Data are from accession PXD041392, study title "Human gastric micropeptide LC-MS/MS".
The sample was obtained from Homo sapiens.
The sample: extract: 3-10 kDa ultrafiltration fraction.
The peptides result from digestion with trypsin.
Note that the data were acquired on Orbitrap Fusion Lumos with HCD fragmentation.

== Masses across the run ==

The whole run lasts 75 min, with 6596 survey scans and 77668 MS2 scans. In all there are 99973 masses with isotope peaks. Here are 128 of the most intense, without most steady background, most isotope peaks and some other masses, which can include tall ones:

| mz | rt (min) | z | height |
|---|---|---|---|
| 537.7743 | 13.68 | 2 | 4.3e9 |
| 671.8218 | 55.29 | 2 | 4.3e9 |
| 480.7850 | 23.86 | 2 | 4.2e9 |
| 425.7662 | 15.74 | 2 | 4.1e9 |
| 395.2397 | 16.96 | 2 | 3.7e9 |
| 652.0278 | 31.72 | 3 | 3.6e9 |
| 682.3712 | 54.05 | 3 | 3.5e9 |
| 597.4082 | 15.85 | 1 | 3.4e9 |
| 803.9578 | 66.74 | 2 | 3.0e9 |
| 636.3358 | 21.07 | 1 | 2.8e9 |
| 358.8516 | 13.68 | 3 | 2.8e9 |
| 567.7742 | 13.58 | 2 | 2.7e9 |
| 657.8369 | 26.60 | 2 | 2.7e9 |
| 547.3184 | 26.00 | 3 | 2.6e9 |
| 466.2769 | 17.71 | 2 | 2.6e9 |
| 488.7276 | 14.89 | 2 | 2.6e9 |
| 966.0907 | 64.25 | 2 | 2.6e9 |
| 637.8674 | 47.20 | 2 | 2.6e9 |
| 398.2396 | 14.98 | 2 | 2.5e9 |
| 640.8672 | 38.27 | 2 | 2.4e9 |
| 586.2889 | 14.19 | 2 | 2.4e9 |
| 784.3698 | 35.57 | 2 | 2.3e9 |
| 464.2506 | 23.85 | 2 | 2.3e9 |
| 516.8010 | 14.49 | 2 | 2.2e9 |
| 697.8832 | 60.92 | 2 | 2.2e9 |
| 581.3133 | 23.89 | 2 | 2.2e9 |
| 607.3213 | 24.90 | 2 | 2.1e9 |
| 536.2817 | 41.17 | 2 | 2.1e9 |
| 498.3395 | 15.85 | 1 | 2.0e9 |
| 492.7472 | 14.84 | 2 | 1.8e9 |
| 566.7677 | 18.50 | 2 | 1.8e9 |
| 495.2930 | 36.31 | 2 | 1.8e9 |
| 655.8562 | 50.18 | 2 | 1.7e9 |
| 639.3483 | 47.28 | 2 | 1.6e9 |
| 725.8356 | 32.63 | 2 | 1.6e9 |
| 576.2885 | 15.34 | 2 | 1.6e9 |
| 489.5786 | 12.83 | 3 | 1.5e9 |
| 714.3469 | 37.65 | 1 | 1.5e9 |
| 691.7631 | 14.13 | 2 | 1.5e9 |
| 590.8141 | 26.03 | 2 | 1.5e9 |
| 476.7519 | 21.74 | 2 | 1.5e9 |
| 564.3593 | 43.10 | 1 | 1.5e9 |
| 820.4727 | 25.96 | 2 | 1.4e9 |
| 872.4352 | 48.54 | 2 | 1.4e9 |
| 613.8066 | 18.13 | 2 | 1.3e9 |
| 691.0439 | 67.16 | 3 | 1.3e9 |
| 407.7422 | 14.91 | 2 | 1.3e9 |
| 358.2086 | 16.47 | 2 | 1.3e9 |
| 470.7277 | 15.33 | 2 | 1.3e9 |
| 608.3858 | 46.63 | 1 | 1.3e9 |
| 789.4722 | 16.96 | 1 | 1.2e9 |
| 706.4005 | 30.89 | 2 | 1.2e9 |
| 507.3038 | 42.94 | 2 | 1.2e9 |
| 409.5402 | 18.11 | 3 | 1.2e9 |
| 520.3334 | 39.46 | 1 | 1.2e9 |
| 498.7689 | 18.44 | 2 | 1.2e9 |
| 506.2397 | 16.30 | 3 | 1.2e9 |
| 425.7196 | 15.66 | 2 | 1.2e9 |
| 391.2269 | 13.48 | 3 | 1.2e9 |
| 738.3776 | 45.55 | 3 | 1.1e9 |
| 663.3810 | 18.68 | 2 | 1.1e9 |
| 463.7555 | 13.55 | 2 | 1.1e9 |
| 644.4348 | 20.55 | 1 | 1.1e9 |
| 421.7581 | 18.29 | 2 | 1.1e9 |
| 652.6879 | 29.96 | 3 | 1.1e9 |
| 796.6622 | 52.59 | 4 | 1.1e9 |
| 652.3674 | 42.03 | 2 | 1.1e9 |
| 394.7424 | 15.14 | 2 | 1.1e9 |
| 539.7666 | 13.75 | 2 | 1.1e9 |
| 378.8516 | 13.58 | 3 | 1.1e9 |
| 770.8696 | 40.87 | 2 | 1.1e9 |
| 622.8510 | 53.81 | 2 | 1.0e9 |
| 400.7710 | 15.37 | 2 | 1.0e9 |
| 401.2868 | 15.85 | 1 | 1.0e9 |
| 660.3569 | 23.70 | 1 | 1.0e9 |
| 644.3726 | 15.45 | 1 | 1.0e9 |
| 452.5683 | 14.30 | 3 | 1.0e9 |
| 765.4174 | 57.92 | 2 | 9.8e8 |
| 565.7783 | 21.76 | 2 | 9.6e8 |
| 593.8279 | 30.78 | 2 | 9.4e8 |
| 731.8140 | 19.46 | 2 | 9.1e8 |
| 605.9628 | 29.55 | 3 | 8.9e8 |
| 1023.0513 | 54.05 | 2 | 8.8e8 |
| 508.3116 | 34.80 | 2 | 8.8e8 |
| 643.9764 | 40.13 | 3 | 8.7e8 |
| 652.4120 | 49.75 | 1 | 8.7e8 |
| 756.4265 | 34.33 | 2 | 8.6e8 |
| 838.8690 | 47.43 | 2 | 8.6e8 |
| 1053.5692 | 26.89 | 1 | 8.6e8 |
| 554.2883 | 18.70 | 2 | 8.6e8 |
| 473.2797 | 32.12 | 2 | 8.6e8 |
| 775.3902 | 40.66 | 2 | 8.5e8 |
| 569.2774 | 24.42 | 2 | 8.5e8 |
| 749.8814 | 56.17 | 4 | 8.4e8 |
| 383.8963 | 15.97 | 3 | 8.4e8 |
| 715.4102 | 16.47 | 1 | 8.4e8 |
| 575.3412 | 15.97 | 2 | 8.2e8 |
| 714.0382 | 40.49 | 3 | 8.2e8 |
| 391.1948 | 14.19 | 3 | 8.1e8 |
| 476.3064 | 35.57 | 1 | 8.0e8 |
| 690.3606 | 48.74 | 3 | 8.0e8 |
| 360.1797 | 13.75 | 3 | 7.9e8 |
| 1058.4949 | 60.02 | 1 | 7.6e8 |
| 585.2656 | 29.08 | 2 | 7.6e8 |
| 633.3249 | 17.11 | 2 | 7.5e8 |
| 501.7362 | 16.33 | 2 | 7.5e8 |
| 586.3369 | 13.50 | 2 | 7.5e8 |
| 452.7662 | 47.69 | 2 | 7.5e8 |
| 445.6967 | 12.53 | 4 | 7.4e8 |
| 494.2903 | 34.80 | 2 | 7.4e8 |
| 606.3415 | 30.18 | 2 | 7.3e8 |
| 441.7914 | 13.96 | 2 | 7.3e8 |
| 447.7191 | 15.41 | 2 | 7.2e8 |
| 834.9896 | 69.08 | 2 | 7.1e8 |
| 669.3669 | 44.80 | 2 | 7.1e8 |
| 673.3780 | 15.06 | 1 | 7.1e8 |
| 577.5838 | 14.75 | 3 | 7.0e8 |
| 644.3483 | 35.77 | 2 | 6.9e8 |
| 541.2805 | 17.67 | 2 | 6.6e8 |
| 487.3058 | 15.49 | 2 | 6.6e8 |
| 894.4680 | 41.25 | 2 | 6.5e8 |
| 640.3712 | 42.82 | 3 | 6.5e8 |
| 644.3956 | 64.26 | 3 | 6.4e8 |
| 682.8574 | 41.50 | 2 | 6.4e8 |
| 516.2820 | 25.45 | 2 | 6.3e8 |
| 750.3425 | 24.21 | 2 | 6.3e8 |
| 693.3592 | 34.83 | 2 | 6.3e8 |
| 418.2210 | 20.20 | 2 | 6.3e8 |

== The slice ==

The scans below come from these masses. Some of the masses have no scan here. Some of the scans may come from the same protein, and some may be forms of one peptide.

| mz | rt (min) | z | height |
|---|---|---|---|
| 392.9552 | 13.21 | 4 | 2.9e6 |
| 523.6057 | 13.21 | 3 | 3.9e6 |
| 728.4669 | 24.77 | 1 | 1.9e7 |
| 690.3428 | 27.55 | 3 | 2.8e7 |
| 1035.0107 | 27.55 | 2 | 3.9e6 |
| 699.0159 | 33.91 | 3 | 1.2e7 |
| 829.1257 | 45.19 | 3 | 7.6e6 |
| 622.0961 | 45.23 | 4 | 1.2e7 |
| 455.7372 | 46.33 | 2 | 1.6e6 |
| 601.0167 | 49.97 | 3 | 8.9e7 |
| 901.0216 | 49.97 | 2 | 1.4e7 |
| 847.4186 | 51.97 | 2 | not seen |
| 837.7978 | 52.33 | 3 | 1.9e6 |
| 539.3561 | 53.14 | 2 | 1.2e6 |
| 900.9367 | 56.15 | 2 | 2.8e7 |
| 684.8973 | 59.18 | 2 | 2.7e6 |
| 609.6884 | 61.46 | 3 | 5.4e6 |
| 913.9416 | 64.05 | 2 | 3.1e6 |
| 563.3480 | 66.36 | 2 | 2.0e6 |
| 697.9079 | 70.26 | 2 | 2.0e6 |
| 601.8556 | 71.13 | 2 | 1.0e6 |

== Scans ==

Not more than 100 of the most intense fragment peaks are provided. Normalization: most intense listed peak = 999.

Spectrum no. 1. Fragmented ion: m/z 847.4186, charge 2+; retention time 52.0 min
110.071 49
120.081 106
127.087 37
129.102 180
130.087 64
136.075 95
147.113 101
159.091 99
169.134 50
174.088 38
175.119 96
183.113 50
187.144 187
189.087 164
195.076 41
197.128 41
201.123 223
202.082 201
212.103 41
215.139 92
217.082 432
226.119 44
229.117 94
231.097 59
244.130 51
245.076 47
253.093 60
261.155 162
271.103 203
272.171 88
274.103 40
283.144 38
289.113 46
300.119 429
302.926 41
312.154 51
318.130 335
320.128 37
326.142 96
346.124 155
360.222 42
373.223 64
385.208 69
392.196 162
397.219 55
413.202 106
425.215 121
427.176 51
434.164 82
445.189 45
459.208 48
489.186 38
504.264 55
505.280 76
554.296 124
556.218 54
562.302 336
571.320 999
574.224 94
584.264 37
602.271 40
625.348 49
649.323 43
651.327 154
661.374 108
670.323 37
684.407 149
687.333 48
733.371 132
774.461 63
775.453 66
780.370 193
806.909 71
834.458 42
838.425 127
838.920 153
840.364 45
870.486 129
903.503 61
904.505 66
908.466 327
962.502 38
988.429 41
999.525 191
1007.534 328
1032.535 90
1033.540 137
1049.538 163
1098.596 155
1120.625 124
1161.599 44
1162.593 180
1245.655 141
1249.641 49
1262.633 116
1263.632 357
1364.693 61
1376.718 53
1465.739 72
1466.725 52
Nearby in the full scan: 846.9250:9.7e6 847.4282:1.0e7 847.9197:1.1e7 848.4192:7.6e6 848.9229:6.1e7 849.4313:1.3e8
Top candidate: EVTDEIVKEFMTPR
ID confidence: strong
From: Tryptophan--tRNA ligase, cytoplasmic (WARS1, P23381)
Fragment ions:
y1	175.119
y2	272.171
y3	373.223
y4	504.264
y5	651.327
y6	780.370
y7	908.466
y8	1007.534
y9	1120.625
y10	1249.641
y11	1364.693
y12	1465.739
y12²⁺	733.371
b2	229.117
b4	445.189
b6	687.333
b3-H2O	312.154
b4-H2O	427.176
b5-H2O	556.218
a2	201.123
prec-H2O²⁺	838.425
prec-NH3²⁺	838.920
internal TDE	346.124
internal TDEI	459.208
imm. F	120.081
Probably mixed in: SETITEEELVGLMNK [z=2] - y1 147.113, b2 217.082, y2 261.155, b3 318.130, y3 392.196, y4 505.280, y5 562.302, y6 661.374, y9 1032.535, y11 1262.633

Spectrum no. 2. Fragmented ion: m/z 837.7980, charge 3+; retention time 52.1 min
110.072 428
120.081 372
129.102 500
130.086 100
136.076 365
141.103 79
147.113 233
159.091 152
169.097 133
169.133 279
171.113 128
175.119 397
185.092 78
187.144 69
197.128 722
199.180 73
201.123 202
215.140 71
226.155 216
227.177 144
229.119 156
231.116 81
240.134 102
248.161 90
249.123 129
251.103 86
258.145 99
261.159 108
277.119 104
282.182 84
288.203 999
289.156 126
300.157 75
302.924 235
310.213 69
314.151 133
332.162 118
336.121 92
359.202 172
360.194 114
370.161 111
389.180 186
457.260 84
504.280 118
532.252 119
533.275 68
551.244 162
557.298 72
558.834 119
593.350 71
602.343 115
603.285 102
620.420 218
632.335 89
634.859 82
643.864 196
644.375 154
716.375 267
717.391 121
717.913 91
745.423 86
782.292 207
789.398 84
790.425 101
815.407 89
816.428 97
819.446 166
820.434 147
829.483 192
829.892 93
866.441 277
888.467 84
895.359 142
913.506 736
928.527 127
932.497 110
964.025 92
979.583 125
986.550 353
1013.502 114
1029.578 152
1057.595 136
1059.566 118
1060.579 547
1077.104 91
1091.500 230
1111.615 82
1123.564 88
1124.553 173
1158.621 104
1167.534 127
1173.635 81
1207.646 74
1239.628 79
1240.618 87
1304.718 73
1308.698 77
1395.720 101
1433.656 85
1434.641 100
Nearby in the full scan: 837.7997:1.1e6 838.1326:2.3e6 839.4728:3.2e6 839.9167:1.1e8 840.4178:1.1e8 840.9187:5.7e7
Top candidate: [+26.0157]-IGYPKPALLHSTFFPALQGAQTK
ID confidence: moderate
From: Tryptophan--tRNA ligase, cytoplasmic (WARS1, P23381), if the peptide is right
Fragment ions:
y1	147.113
y2	248.161
y5	504.280
y6	632.335
y7	745.423
y9	913.506
y9²⁺	457.260
y10	1060.579
y11	1207.646
y12	1308.698
y13	1395.720
y18²⁺	964.025
b2	197.128
b3	360.194
b9	979.583
b10²⁺	558.834
b11²⁺	602.343
b12	1304.718
y1-H2O	129.102
y1-NH3	130.086
b11-H2O²⁺	593.350
b12-H2O²⁺	643.864
b13-H2O²⁺	717.391
b20-H2O²⁺	1059.566
a2	169.133
internal PAL	282.182
imm. H	110.072
imm. F	120.081
imm. Y	136.076

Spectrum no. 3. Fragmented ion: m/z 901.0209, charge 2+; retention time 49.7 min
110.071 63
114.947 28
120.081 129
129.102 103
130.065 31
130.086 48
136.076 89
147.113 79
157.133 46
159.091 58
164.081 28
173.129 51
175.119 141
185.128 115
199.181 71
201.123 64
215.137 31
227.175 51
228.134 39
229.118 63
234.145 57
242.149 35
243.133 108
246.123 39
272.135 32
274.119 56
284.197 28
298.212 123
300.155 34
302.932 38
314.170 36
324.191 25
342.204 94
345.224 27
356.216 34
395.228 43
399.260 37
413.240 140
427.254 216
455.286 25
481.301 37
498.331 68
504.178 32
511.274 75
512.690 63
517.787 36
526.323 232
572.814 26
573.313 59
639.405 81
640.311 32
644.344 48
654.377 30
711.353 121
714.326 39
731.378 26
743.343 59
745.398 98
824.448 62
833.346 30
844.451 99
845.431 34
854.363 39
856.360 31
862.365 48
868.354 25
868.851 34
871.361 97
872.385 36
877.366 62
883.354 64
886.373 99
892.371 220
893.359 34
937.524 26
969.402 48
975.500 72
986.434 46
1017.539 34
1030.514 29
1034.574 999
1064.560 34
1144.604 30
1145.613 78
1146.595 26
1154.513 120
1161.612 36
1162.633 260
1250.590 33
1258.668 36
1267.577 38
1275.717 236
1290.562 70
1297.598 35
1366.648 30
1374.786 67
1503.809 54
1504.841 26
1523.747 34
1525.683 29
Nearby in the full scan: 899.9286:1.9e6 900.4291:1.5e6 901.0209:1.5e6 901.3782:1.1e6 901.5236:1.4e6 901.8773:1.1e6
Top candidate: ALIEVLQPLIAEHQAR
ID confidence: very strong
From: Tryptophan--tRNA ligase, cytoplasmic (WARS1, P23381)
Fragment ions:
y1	175.119
y4	511.274
y5	640.311
y6	711.353
y8	937.524
y9	1034.574
y9²⁺	517.787
y10	1162.633
y11	1275.717
y12	1374.786
b2	185.128
b3	298.212
b4	427.254
b5	526.323
b6	639.405
y9-NH3	1017.539
y10-NH3	1145.613
y10-H2O²⁺	572.814
y10-NH3²⁺	573.313
a2	157.133
a4	399.260
a5	498.331
internal LI-CO	199.181
internal EV-CO	201.123
internal IE-CO	215.137
internal LI	227.175
internal EV	229.118
internal LQ	242.149
internal IE	243.133
internal IAE	314.170
internal IEV-H2O	324.191
internal IEV	342.204
internal LIE	356.216
internal LIEV	455.286
imm. H	110.071

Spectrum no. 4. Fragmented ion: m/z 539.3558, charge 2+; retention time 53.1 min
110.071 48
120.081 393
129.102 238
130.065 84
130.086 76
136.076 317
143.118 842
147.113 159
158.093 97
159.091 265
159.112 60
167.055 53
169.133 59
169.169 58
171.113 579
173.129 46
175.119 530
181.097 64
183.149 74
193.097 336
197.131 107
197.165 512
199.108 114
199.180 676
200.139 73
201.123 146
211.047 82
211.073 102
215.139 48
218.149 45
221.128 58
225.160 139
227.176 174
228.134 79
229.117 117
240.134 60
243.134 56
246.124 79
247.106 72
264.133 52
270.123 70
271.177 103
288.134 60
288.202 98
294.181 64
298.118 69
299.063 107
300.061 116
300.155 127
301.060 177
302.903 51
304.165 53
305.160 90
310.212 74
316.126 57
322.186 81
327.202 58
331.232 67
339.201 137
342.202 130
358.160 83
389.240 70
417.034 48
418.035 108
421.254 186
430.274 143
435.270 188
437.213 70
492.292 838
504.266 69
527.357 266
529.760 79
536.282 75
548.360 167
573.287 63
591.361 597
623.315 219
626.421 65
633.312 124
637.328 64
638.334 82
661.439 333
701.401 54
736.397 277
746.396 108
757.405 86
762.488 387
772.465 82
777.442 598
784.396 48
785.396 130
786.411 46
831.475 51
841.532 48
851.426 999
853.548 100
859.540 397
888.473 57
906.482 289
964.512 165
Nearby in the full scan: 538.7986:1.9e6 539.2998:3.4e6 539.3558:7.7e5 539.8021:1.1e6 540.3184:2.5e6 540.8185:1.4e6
Top candidate: [+26.0157]-VVNIVPVIAK
ID confidence: weak
From: Septin-9 (SEPTIN9, Q9UHD8), if the peptide is right
Fragment ions:
y1	147.113
y2	218.149
y3	331.232
y5	527.357
y6	626.421
y8	853.548
b2	225.160
b3	339.201
y1-H2O	129.102
y1-NH3	130.086
y2-H2O	200.139
y2-NH3	201.123
a2	197.165

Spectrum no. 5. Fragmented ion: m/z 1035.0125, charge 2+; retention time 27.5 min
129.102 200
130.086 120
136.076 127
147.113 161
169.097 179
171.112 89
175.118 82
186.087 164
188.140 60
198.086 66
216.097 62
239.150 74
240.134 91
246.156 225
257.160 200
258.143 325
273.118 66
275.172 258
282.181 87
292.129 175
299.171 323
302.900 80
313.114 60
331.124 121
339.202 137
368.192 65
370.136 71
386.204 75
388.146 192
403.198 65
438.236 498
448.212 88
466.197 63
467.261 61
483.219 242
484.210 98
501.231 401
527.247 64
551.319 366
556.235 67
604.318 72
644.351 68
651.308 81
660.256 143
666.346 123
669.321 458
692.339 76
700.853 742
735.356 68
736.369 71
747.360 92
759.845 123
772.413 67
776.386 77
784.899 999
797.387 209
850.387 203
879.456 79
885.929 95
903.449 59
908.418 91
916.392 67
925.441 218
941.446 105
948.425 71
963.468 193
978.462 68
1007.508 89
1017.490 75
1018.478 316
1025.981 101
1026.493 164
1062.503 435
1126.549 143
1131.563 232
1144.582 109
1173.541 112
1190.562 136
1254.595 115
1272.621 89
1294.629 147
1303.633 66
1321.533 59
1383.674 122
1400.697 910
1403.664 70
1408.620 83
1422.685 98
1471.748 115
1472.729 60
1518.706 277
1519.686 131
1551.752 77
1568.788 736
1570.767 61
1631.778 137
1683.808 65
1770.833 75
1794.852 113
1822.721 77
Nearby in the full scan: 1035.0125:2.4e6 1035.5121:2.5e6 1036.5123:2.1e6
Top candidate: LGQSDPAPLQHQMDIYQK
ID confidence: very strong
From: Transketolase (TKT, P29401)
Fragment ions:
y1	147.113
y2	275.172
y3	438.236
y4	551.319
y5	666.346
y6	797.387
y7	925.441
y8	1062.503
y9	1190.562
y10	1303.633
y11	1400.697
y11²⁺	700.853
y12	1471.748
y12²⁺	736.369
y13	1568.788
y13²⁺	784.899
y14	1683.808
y15	1770.833
y15²⁺	885.929
y17²⁺	978.462
b2	171.112
b3	299.171
b4	386.204
b5	501.231
b7	669.321
b9	879.456
b10	1007.508
b11	1144.582
b12	1272.621
b13	1403.664
b14	1518.706
b14²⁺	759.845
b15	1631.778
b16	1794.852
y1-H2O	129.102
y1-NH3	130.086
y2-H2O	257.160
y2-NH3	258.143
y7-NH3	908.418
y9-NH3	1173.541
y11-NH3	1383.674
y11-NH3²⁺	692.339
y13-NH3	1551.752
y13-NH3²⁺	776.386
y16-NH3²⁺	941.446
b4-H2O	368.192
b5-H2O	483.219
b5-NH3	484.210
b7-H2O	651.308
b11-H2O	1126.549
prec-NH3²⁺	1026.493
internal PA	169.097
internal GQ	186.087
internal QS-H2O	198.086
internal QS	216.097
internal GQS	273.118
internal APL	282.181
internal YQ	292.129
internal QSD-H2O	313.114
internal QSD	331.124
internal PLQ	339.202
internal GQSD	388.146
internal PLQHQ	604.318
internal PAPLQH	644.351
internal PLQHQM	735.356
imm. Y	136.076
Probably mixed in: GDRSEDFGVNEDLADSDAR [z=2] - y1 175.118, y2 246.156, y4 448.212, b6 660.256, y7 747.360, b12 1321.533

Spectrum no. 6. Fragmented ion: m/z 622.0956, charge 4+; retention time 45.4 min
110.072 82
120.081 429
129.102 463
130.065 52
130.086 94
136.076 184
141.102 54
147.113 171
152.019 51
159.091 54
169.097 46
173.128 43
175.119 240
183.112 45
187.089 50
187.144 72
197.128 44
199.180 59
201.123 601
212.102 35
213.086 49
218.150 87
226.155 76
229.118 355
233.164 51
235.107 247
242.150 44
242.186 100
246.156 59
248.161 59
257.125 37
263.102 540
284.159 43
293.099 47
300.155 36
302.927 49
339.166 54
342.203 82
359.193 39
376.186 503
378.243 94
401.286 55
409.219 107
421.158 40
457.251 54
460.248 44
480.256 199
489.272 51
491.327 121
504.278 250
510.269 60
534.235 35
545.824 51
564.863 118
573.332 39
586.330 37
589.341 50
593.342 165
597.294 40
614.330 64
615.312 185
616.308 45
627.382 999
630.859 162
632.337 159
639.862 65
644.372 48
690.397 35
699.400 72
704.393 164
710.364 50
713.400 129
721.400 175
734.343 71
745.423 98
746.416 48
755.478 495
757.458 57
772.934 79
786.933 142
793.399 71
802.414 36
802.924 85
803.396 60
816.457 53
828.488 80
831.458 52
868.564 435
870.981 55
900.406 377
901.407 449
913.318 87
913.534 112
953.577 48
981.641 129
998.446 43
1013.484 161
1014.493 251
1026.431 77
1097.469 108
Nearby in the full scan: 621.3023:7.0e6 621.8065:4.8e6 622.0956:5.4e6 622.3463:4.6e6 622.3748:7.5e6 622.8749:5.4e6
Top candidate: IGYPKPALLHSTFFPALQGAQTK
ID confidence: very strong
From: Tryptophan--tRNA ligase, cytoplasmic (WARS1, P23381)
Fragment ions:
y1	147.113
y2	248.161
y5	504.278
y6	632.337
y7	745.423
y8	816.457
b9	953.577
b10²⁺	545.824
b11²⁺	589.341
b12²⁺	639.862
b13²⁺	713.400
b14²⁺	786.933
b16²⁺	870.981
y1-H2O	129.102
y1-NH3	130.086
y3-NH3	359.193
y6-H2O	614.330
y6-NH3	615.312
b12-H2O²⁺	630.859
b13-H2O²⁺	704.393
internal QGA	257.125
imm. H	110.072
imm. F	120.081
imm. Y	136.076

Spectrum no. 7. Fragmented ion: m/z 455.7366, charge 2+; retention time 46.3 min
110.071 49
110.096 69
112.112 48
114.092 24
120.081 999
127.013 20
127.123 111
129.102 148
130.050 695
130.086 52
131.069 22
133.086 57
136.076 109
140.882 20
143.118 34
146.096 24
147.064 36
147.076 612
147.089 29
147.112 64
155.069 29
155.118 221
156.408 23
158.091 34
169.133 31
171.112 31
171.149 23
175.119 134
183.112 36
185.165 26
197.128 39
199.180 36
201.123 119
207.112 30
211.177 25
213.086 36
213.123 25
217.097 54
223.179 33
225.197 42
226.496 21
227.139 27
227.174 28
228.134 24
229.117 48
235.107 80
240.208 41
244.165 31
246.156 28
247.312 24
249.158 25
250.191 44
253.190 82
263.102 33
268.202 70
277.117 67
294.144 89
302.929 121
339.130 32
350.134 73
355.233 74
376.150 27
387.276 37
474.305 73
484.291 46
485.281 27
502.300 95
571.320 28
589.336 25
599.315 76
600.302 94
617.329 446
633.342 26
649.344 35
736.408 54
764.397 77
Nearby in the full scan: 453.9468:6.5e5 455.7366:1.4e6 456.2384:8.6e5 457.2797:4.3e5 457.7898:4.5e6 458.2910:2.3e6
Top candidate: [+26.0157]-KLSFDFQ
ID confidence: moderate
From: Tryptophan--tRNA ligase, cytoplasmic (WARS1, P23381), if the peptide is right
Fragment ions:
y1	147.076
y2	294.144
b1	155.118
b2	268.202
b3	355.233
b4	502.300
b5	617.329
b6	764.397
y1-NH3	130.050
y2-NH3	277.117
b2-H2O	250.191
b4-H2O	484.291
b5-H2O	599.315
b5-NH3	600.302
a1	127.123
a2	240.208
a4	474.305
a5	589.336
internal LS-H2O	183.112
internal LS	201.123
internal SF-CO	207.112
internal SF-H2O	217.097
internal SF	235.107
internal FD	263.102
internal SFD	350.134
imm. F	120.081

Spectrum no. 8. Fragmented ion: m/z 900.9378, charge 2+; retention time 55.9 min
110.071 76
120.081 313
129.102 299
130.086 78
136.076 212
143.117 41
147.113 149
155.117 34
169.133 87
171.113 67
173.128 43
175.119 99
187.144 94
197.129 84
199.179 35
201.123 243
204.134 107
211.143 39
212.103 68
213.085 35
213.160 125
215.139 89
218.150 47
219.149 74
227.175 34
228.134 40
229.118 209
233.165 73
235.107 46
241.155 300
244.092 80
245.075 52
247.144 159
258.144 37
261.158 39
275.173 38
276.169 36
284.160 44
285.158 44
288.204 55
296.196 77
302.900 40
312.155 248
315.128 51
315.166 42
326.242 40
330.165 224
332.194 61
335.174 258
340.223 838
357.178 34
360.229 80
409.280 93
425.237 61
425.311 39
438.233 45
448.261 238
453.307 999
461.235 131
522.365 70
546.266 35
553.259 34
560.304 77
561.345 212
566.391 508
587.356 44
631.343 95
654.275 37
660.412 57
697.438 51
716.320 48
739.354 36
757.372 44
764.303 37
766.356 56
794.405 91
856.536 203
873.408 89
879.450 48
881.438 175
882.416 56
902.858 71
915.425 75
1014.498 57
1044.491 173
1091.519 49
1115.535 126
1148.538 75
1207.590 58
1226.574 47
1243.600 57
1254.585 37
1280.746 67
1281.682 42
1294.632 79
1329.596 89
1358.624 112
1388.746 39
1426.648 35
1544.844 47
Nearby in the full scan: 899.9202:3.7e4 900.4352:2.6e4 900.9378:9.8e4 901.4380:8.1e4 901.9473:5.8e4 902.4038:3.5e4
Top candidate: DLTLDQAYSYAVENAK
ID confidence: very strong
From: Tryptophan--tRNA ligase, cytoplasmic (WARS1, P23381)
Fragment ions:
y1	147.113
y2	218.150
y3	332.194
y4	461.235
y5	560.304
y6	631.343
y7	794.405
y8	881.438
y9	1044.491
y10	1115.535
y11	1243.600
y12	1358.624
b2	229.118
b3	330.165
b7	757.372
y1-H2O	129.102
y1-NH3	130.086
y3-NH3	315.166
y11-NH3	1226.574
b3-H2O	312.155
b4-H2O	425.237
a2	201.123
internal DQA	315.128
internal LDQ	357.178
imm. Y	136.076

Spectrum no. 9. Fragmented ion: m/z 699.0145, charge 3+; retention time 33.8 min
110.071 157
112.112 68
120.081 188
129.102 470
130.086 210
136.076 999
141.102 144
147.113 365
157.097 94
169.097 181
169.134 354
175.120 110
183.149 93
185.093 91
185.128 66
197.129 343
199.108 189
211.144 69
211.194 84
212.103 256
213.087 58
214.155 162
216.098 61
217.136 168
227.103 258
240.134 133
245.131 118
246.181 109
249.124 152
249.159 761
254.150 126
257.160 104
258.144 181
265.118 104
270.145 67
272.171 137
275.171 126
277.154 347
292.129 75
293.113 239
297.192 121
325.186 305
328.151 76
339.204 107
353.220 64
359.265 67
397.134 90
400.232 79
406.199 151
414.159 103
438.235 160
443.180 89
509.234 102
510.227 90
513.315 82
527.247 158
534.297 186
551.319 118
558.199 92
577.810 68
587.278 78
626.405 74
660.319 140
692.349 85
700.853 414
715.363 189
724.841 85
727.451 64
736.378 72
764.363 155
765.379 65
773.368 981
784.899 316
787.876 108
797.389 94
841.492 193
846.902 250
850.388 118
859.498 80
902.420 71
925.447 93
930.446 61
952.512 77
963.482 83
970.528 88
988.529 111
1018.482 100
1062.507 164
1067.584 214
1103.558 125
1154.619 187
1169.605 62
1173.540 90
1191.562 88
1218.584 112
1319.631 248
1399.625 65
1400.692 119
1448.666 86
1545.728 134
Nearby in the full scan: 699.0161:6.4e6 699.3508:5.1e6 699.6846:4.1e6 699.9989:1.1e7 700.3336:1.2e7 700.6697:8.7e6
Against scan 5, this peptide measures about 26.01 Da heavier. Shared peaks include scan 5's y4, y6, y7, y8, y11, y11²⁺, y12²⁺ and y13²⁺. Moved by the same mass: scan 5's b2 to 197.129, b3 to 325.186, b5 to 527.247.
Top candidate: [+26.0157]-LGQSDPAPLQHQMDIYQK
ID confidence: strong
From: Transketolase (TKT, P29401)
Fragment ions:
y1	147.113
y2	275.171
y3	438.235
y4	551.319
y6	797.389
y7	925.447
y8	1062.507
y11	1400.692
y11²⁺	700.853
y12²⁺	736.378
y13²⁺	784.899
b2	197.129
b3	325.186
b5	527.247
y1-H2O	129.102
y1-NH3	130.086
y2-H2O	257.160
y2-NH3	258.144
y4-NH3	534.297
y9-NH3	1173.540
b5-H2O	509.234
b16-NH3²⁺	902.420
a1	112.112
a2	169.134
a3	297.192
internal PLQ	339.204
imm. H	110.071
imm. Y	136.076

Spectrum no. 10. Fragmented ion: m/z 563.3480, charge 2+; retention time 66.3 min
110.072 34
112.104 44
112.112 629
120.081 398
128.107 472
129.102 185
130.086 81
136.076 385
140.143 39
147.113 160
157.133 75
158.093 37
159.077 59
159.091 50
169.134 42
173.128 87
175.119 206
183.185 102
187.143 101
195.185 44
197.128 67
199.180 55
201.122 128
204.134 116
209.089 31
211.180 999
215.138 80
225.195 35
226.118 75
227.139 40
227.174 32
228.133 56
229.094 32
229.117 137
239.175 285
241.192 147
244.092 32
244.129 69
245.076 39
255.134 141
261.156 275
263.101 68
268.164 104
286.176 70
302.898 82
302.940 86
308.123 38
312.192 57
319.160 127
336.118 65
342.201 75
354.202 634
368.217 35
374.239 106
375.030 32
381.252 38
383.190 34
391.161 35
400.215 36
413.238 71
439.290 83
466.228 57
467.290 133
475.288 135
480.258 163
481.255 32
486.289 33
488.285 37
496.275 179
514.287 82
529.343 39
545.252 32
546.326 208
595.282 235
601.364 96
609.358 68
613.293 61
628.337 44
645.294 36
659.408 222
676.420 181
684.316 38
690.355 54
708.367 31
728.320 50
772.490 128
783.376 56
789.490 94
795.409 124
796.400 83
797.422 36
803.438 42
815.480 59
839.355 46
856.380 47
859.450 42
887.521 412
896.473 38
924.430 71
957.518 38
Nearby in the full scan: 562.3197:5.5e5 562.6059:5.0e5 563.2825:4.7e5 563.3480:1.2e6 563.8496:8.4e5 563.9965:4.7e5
Top candidate: [+26.0157]-VLDIIATINK
ID confidence: strong
From: Beta-hexosaminidase subunit beta (HEXB, P07686)
Fragment ions:
y1	147.113
y2	261.156
y3	374.239
y4	475.288
y5	546.326
y6	659.408
y7	772.490
y8	887.521
b2	239.175
b3	354.202
b4	467.290
y1-H2O	129.102
y1-NH3	130.086
y2-NH3	244.129
a2	211.180
a4	439.290
internal IAT-H2O	268.164
internal IAT	286.176
internal LDI	342.201
internal DIIA	413.238

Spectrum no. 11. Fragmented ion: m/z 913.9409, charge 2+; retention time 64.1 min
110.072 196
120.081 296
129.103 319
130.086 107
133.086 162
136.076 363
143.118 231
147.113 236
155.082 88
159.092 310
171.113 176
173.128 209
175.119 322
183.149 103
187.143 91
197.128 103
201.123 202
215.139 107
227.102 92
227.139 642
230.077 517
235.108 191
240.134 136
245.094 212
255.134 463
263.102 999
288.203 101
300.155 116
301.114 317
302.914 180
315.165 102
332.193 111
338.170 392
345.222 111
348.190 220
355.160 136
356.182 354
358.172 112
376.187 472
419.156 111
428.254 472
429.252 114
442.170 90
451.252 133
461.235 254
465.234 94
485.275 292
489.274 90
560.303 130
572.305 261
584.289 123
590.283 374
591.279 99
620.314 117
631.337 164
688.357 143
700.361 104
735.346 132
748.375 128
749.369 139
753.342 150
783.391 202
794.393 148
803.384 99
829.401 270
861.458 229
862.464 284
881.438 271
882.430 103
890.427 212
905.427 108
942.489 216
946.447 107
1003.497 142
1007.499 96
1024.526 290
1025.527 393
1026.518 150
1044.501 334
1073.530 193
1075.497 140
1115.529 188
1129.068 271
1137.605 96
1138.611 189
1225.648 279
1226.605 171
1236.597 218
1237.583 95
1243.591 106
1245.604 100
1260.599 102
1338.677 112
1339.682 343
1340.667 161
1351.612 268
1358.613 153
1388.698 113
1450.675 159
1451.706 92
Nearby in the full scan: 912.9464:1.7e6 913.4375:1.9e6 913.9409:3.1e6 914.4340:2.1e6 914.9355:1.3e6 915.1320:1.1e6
Against scan 8, this peptide measures about 26.01 Da heavier. The peaks in common include scan 8's y5, y6, y7, y8, y9, y10, y11 and y12. Shifted by that mass: scan 8's b7 to 783.391.
Top candidate: [+26.0157]-DLTLDQAYSYAVENAK
ID confidence: strong
From: Tryptophan--tRNA ligase, cytoplasmic (WARS1, P23381)
Fragment ions:
y1	147.113
y3	332.193
y4	461.235
y5	560.303
y6	631.337
y7	794.393
y8	881.438
y9	1044.501
y10	1115.529
y11	1243.591
y12	1358.613
b2	255.134
b3	356.182
b5	584.289
b7	783.391
b8	946.447
y1-H2O	129.103
y1-NH3	130.086
y2-NH3	201.123
y3-NH3	315.165
b3-H2O	338.170
b4-H2O	451.252
a2	227.139
prec-NH3²⁺	905.427
internal AVE	300.155
imm. Y	136.076

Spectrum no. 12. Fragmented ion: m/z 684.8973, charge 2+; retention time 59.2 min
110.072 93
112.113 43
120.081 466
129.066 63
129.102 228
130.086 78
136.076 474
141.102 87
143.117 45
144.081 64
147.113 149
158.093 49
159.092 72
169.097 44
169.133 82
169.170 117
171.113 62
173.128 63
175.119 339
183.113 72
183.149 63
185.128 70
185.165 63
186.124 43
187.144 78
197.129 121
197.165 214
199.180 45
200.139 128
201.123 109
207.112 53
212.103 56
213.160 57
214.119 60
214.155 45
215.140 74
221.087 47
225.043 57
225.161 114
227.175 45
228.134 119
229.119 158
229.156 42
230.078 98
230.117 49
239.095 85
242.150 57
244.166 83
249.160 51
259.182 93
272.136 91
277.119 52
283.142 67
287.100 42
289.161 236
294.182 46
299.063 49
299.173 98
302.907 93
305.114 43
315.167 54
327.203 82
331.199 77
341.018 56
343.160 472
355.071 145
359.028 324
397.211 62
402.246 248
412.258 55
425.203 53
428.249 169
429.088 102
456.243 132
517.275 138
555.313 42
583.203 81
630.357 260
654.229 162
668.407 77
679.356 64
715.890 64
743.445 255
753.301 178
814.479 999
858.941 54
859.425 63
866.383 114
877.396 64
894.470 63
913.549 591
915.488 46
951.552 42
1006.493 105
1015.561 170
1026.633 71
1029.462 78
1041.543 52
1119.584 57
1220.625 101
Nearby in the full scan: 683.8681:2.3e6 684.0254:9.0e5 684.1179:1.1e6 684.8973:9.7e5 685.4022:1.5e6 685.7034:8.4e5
Top candidate: LDNLVAILDINR
ID confidence: very strong
From: Transketolase (TKT, P29401)
Fragment ions:
y1	175.119
y2	289.161
y3	402.246
y4	517.275
y5	630.357
y6	743.445
y7	814.479
y8	913.549
y9	1026.633
b2	229.119
b3	343.160
b4	456.243
b5	555.313
y1-NH3	158.093
y2-NH3	272.136
a2	201.123
a3	315.167
a4	428.249
internal NLV	327.203

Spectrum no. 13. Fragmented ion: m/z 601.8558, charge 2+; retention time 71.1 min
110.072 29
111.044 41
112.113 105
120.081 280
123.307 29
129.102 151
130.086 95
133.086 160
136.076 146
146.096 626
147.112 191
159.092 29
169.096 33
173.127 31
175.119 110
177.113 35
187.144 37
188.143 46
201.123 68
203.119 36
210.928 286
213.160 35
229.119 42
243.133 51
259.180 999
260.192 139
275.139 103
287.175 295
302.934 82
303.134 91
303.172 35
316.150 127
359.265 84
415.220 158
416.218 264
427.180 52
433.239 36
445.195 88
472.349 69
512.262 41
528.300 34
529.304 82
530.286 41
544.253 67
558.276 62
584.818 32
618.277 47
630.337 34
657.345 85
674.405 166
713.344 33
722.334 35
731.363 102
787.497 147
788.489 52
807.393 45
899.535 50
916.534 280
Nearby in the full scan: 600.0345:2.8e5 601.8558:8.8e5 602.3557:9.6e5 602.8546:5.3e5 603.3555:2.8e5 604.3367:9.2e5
Top candidate: [+26.0157]-LFEISDIVIK
ID confidence: strong
From: Phenylalanine--tRNA ligase beta subunit (FARSB, Q9NSD9)
Fragment ions:
y1	147.112
y3	359.265
y4	472.349
y6	674.405
y7	787.497
y8	916.534
b2	287.175
b3	416.218
b4	529.304
b6	731.363
y1-H2O	129.102
y1-NH3	130.086
b6-H2O	713.344
a1	112.113
a2	259.180
internal IS-CO	173.127
internal IS	201.123
internal IV	213.160
internal DI	229.119
internal EI	243.133
internal ISD	316.150
internal SDIV	415.220
internal EISD	445.195
imm. F	120.081

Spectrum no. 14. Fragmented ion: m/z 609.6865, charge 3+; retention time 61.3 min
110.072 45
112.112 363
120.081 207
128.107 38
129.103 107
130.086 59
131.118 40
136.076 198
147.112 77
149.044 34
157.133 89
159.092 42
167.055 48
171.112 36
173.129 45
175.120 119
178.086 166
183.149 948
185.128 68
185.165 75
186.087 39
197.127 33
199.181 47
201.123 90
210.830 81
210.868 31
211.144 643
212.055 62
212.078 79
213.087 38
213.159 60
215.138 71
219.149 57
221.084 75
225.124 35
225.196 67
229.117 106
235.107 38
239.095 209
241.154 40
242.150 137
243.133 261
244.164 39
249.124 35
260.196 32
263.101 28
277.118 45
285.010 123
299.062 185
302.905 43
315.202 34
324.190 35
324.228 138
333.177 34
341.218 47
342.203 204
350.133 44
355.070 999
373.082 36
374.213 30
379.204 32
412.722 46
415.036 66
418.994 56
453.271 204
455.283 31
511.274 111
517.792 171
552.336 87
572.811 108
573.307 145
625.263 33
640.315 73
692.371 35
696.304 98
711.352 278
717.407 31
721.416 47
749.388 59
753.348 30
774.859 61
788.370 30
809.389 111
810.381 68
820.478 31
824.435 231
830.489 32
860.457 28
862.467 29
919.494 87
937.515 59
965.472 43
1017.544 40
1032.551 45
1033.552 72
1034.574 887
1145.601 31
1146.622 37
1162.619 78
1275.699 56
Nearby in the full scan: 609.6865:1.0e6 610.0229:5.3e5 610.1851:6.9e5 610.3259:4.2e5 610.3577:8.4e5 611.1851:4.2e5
Relative to scan 3, the neutral mass is about 26.01 Da heavier. Recurring here: scan 3's y1, y4, y5, y6, y8, y9, y9²⁺ and y10. Moved by the same mass: that scan's b2 to 211.144, b3 to 324.228, b4 to 453.271, b5 to 552.336.
Top candidate: [+26.0157]-ALIEVLQPLIAEHQAR
ID confidence: strong
From: Tryptophan--tRNA ligase, cytoplasmic (WARS1, P23381)
Fragment ions:
y1	175.120
y3	374.213
y4	511.274
y5	640.315
y6	711.352
y7	824.435
y7²⁺	412.722
y8	937.515
y9	1034.574
y9²⁺	517.792
y10	1162.619
b2	211.144
b3	324.228
b4	453.271
b5	552.336
y9-NH3	1017.544
y10-NH3	1145.601
y10-H2O²⁺	572.811
y10-NH3²⁺	573.307
a2	183.149
internal IA-CO	157.133
internal IA	185.128
internal VL-CO	185.165
internal EV-CO	201.123
internal VL	213.159
internal IE-CO	215.138
internal IE-H2O	225.124
internal EV	229.117
internal LQ	242.150
internal IE	243.133
internal IEV-H2O	324.190
internal VLQ	341.218
internal IEV	342.203
internal LIEV	455.283
imm. H	110.072

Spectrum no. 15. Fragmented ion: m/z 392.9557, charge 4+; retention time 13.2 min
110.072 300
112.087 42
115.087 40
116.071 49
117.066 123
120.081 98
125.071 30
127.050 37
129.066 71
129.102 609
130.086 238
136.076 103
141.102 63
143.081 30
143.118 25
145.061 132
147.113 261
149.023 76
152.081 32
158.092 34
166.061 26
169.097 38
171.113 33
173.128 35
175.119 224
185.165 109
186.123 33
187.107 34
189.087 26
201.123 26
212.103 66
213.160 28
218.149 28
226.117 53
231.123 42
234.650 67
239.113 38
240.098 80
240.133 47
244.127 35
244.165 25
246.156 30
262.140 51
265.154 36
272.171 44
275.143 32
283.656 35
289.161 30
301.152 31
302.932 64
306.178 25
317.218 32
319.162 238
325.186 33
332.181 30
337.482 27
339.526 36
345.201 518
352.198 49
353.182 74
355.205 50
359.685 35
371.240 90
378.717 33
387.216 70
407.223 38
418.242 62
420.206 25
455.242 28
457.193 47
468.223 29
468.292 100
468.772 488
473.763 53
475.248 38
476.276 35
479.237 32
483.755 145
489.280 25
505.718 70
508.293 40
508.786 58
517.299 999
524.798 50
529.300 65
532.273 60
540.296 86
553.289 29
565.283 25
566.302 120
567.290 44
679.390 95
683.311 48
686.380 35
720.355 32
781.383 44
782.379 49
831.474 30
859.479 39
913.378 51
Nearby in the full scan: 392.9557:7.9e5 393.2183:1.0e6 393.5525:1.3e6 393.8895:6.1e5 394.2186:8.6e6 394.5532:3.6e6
Top candidate: QQLVDKHSTGGVGDK
ID confidence: strong
From: Thymidine phosphorylase (TYMP, P19971)
Fragment ions:
y1	147.113
y2	262.140
y3	319.162
y5	475.248
y6	532.273
y8	720.355
y1-H2O	129.102
y1-NH3	130.086
y2-H2O	244.127
y3-H2O	301.152
y9-H2O²⁺	420.206
b2-H2O	239.113
b2-NH3	240.098
b3-H2O	352.198
b3-NH3	353.182
b11-H2O²⁺	567.290
internal DKHS	468.223
imm. H	110.072

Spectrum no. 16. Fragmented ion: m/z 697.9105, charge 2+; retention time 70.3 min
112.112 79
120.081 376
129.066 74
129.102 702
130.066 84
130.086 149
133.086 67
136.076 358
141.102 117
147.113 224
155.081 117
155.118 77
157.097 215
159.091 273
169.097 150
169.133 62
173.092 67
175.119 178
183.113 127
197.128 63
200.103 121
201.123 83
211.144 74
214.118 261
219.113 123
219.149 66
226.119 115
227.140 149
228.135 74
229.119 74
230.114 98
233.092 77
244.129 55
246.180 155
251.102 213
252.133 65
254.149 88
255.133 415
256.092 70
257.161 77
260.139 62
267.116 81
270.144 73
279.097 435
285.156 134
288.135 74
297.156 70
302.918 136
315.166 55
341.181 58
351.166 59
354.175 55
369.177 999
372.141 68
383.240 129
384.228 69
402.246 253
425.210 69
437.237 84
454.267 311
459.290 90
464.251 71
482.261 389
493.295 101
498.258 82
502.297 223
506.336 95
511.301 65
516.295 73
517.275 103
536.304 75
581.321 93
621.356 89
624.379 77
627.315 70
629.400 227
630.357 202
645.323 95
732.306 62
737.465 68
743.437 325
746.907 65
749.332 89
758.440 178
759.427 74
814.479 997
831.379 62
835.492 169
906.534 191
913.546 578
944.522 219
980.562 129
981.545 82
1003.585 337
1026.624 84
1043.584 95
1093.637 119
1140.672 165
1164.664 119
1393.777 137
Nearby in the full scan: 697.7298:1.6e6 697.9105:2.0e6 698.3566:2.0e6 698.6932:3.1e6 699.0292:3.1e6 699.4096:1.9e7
Relative to scan 12, the neutral mass is about 26.03 Da heavier. The peaks in common include that scan's y1, y3, y4, y5, y6, y7, y8 and y9. Shifted by that mass: scan 12's b3 to 369.177, b4 to 482.261.
Top candidate: [+26.0157]-LDNLVAILDINR
ID confidence: strong
From: Transketolase (TKT, P29401)
Fragment ions:
y1	175.119
y3	402.246
y4	517.275
y5	630.357
y6	743.437
y7	814.479
y8	913.546
y9	1026.624
y10	1140.672
b2	255.133
b3	369.177
b4	482.261
b3-H2O	351.166
b4-H2O	464.251
a1	112.112
a2	227.140
a3	341.181
a4	454.267

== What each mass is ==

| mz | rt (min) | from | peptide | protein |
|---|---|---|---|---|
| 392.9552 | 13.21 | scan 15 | QQLVDKHSTGGVGDK | TYMP |
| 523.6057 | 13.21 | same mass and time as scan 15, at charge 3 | QQLVDKHSTGGVGDK | TYMP |
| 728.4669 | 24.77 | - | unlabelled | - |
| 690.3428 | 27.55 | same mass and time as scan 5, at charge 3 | LGQSDPAPLQHQMDIYQK | TKT |
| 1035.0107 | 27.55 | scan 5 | LGQSDPAPLQHQMDIYQK | TKT |
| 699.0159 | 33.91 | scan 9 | [+26.0157]-LGQSDPAPLQHQMDIYQK | TKT |
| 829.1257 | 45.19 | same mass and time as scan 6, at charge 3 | IGYPKPALLHSTFFPALQGAQTK | WARS1 |
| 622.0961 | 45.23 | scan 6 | IGYPKPALLHSTFFPALQGAQTK | WARS1 |
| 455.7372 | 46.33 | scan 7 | [+26.0157]-KLSFDFQ (uncertain) | WARS1, if the peptide is right |
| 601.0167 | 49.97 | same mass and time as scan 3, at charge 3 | ALIEVLQPLIAEHQAR | WARS1 |
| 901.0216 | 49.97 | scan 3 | ALIEVLQPLIAEHQAR | WARS1 |
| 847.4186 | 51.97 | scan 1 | EVTDEIVKEFMTPR | WARS1 |
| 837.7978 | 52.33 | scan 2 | [+26.0157]-IGYPKPALLHSTFFPALQGAQTK (uncertain) | WARS1, if the peptide is right |
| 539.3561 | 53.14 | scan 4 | [+26.0157]-VVNIVPVIAK (only a guess) | SEPTIN9, if the peptide is right |
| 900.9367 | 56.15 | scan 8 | DLTLDQAYSYAVENAK | WARS1 |
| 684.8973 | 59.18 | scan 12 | LDNLVAILDINR | TKT |
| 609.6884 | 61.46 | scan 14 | [+26.0157]-ALIEVLQPLIAEHQAR | WARS1 |
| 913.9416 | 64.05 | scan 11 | [+26.0157]-DLTLDQAYSYAVENAK | WARS1 |
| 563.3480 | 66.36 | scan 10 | [+26.0157]-VLDIIATINK | HEXB |
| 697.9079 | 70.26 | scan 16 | [+26.0157]-LDNLVAILDINR | TKT |
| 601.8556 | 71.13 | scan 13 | [+26.0157]-LFEISDIVIK | FARSB |

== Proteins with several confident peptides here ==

- Scans 1, 3, 6, 8, 11 and 14: 4 peptides of Tryptophan--tRNA ligase, cytoplasmic (WARS1, P23381). These scans cover residues 205-220, 327-349, 433-448 and 451-464 of its 471 residues. Scans 2 and 7 may belong here too.
- Scans 5, 9, 12 and 16: 2 peptides of Transketolase (TKT, P29401). These scans cover residues 175-204 of its 623 residues.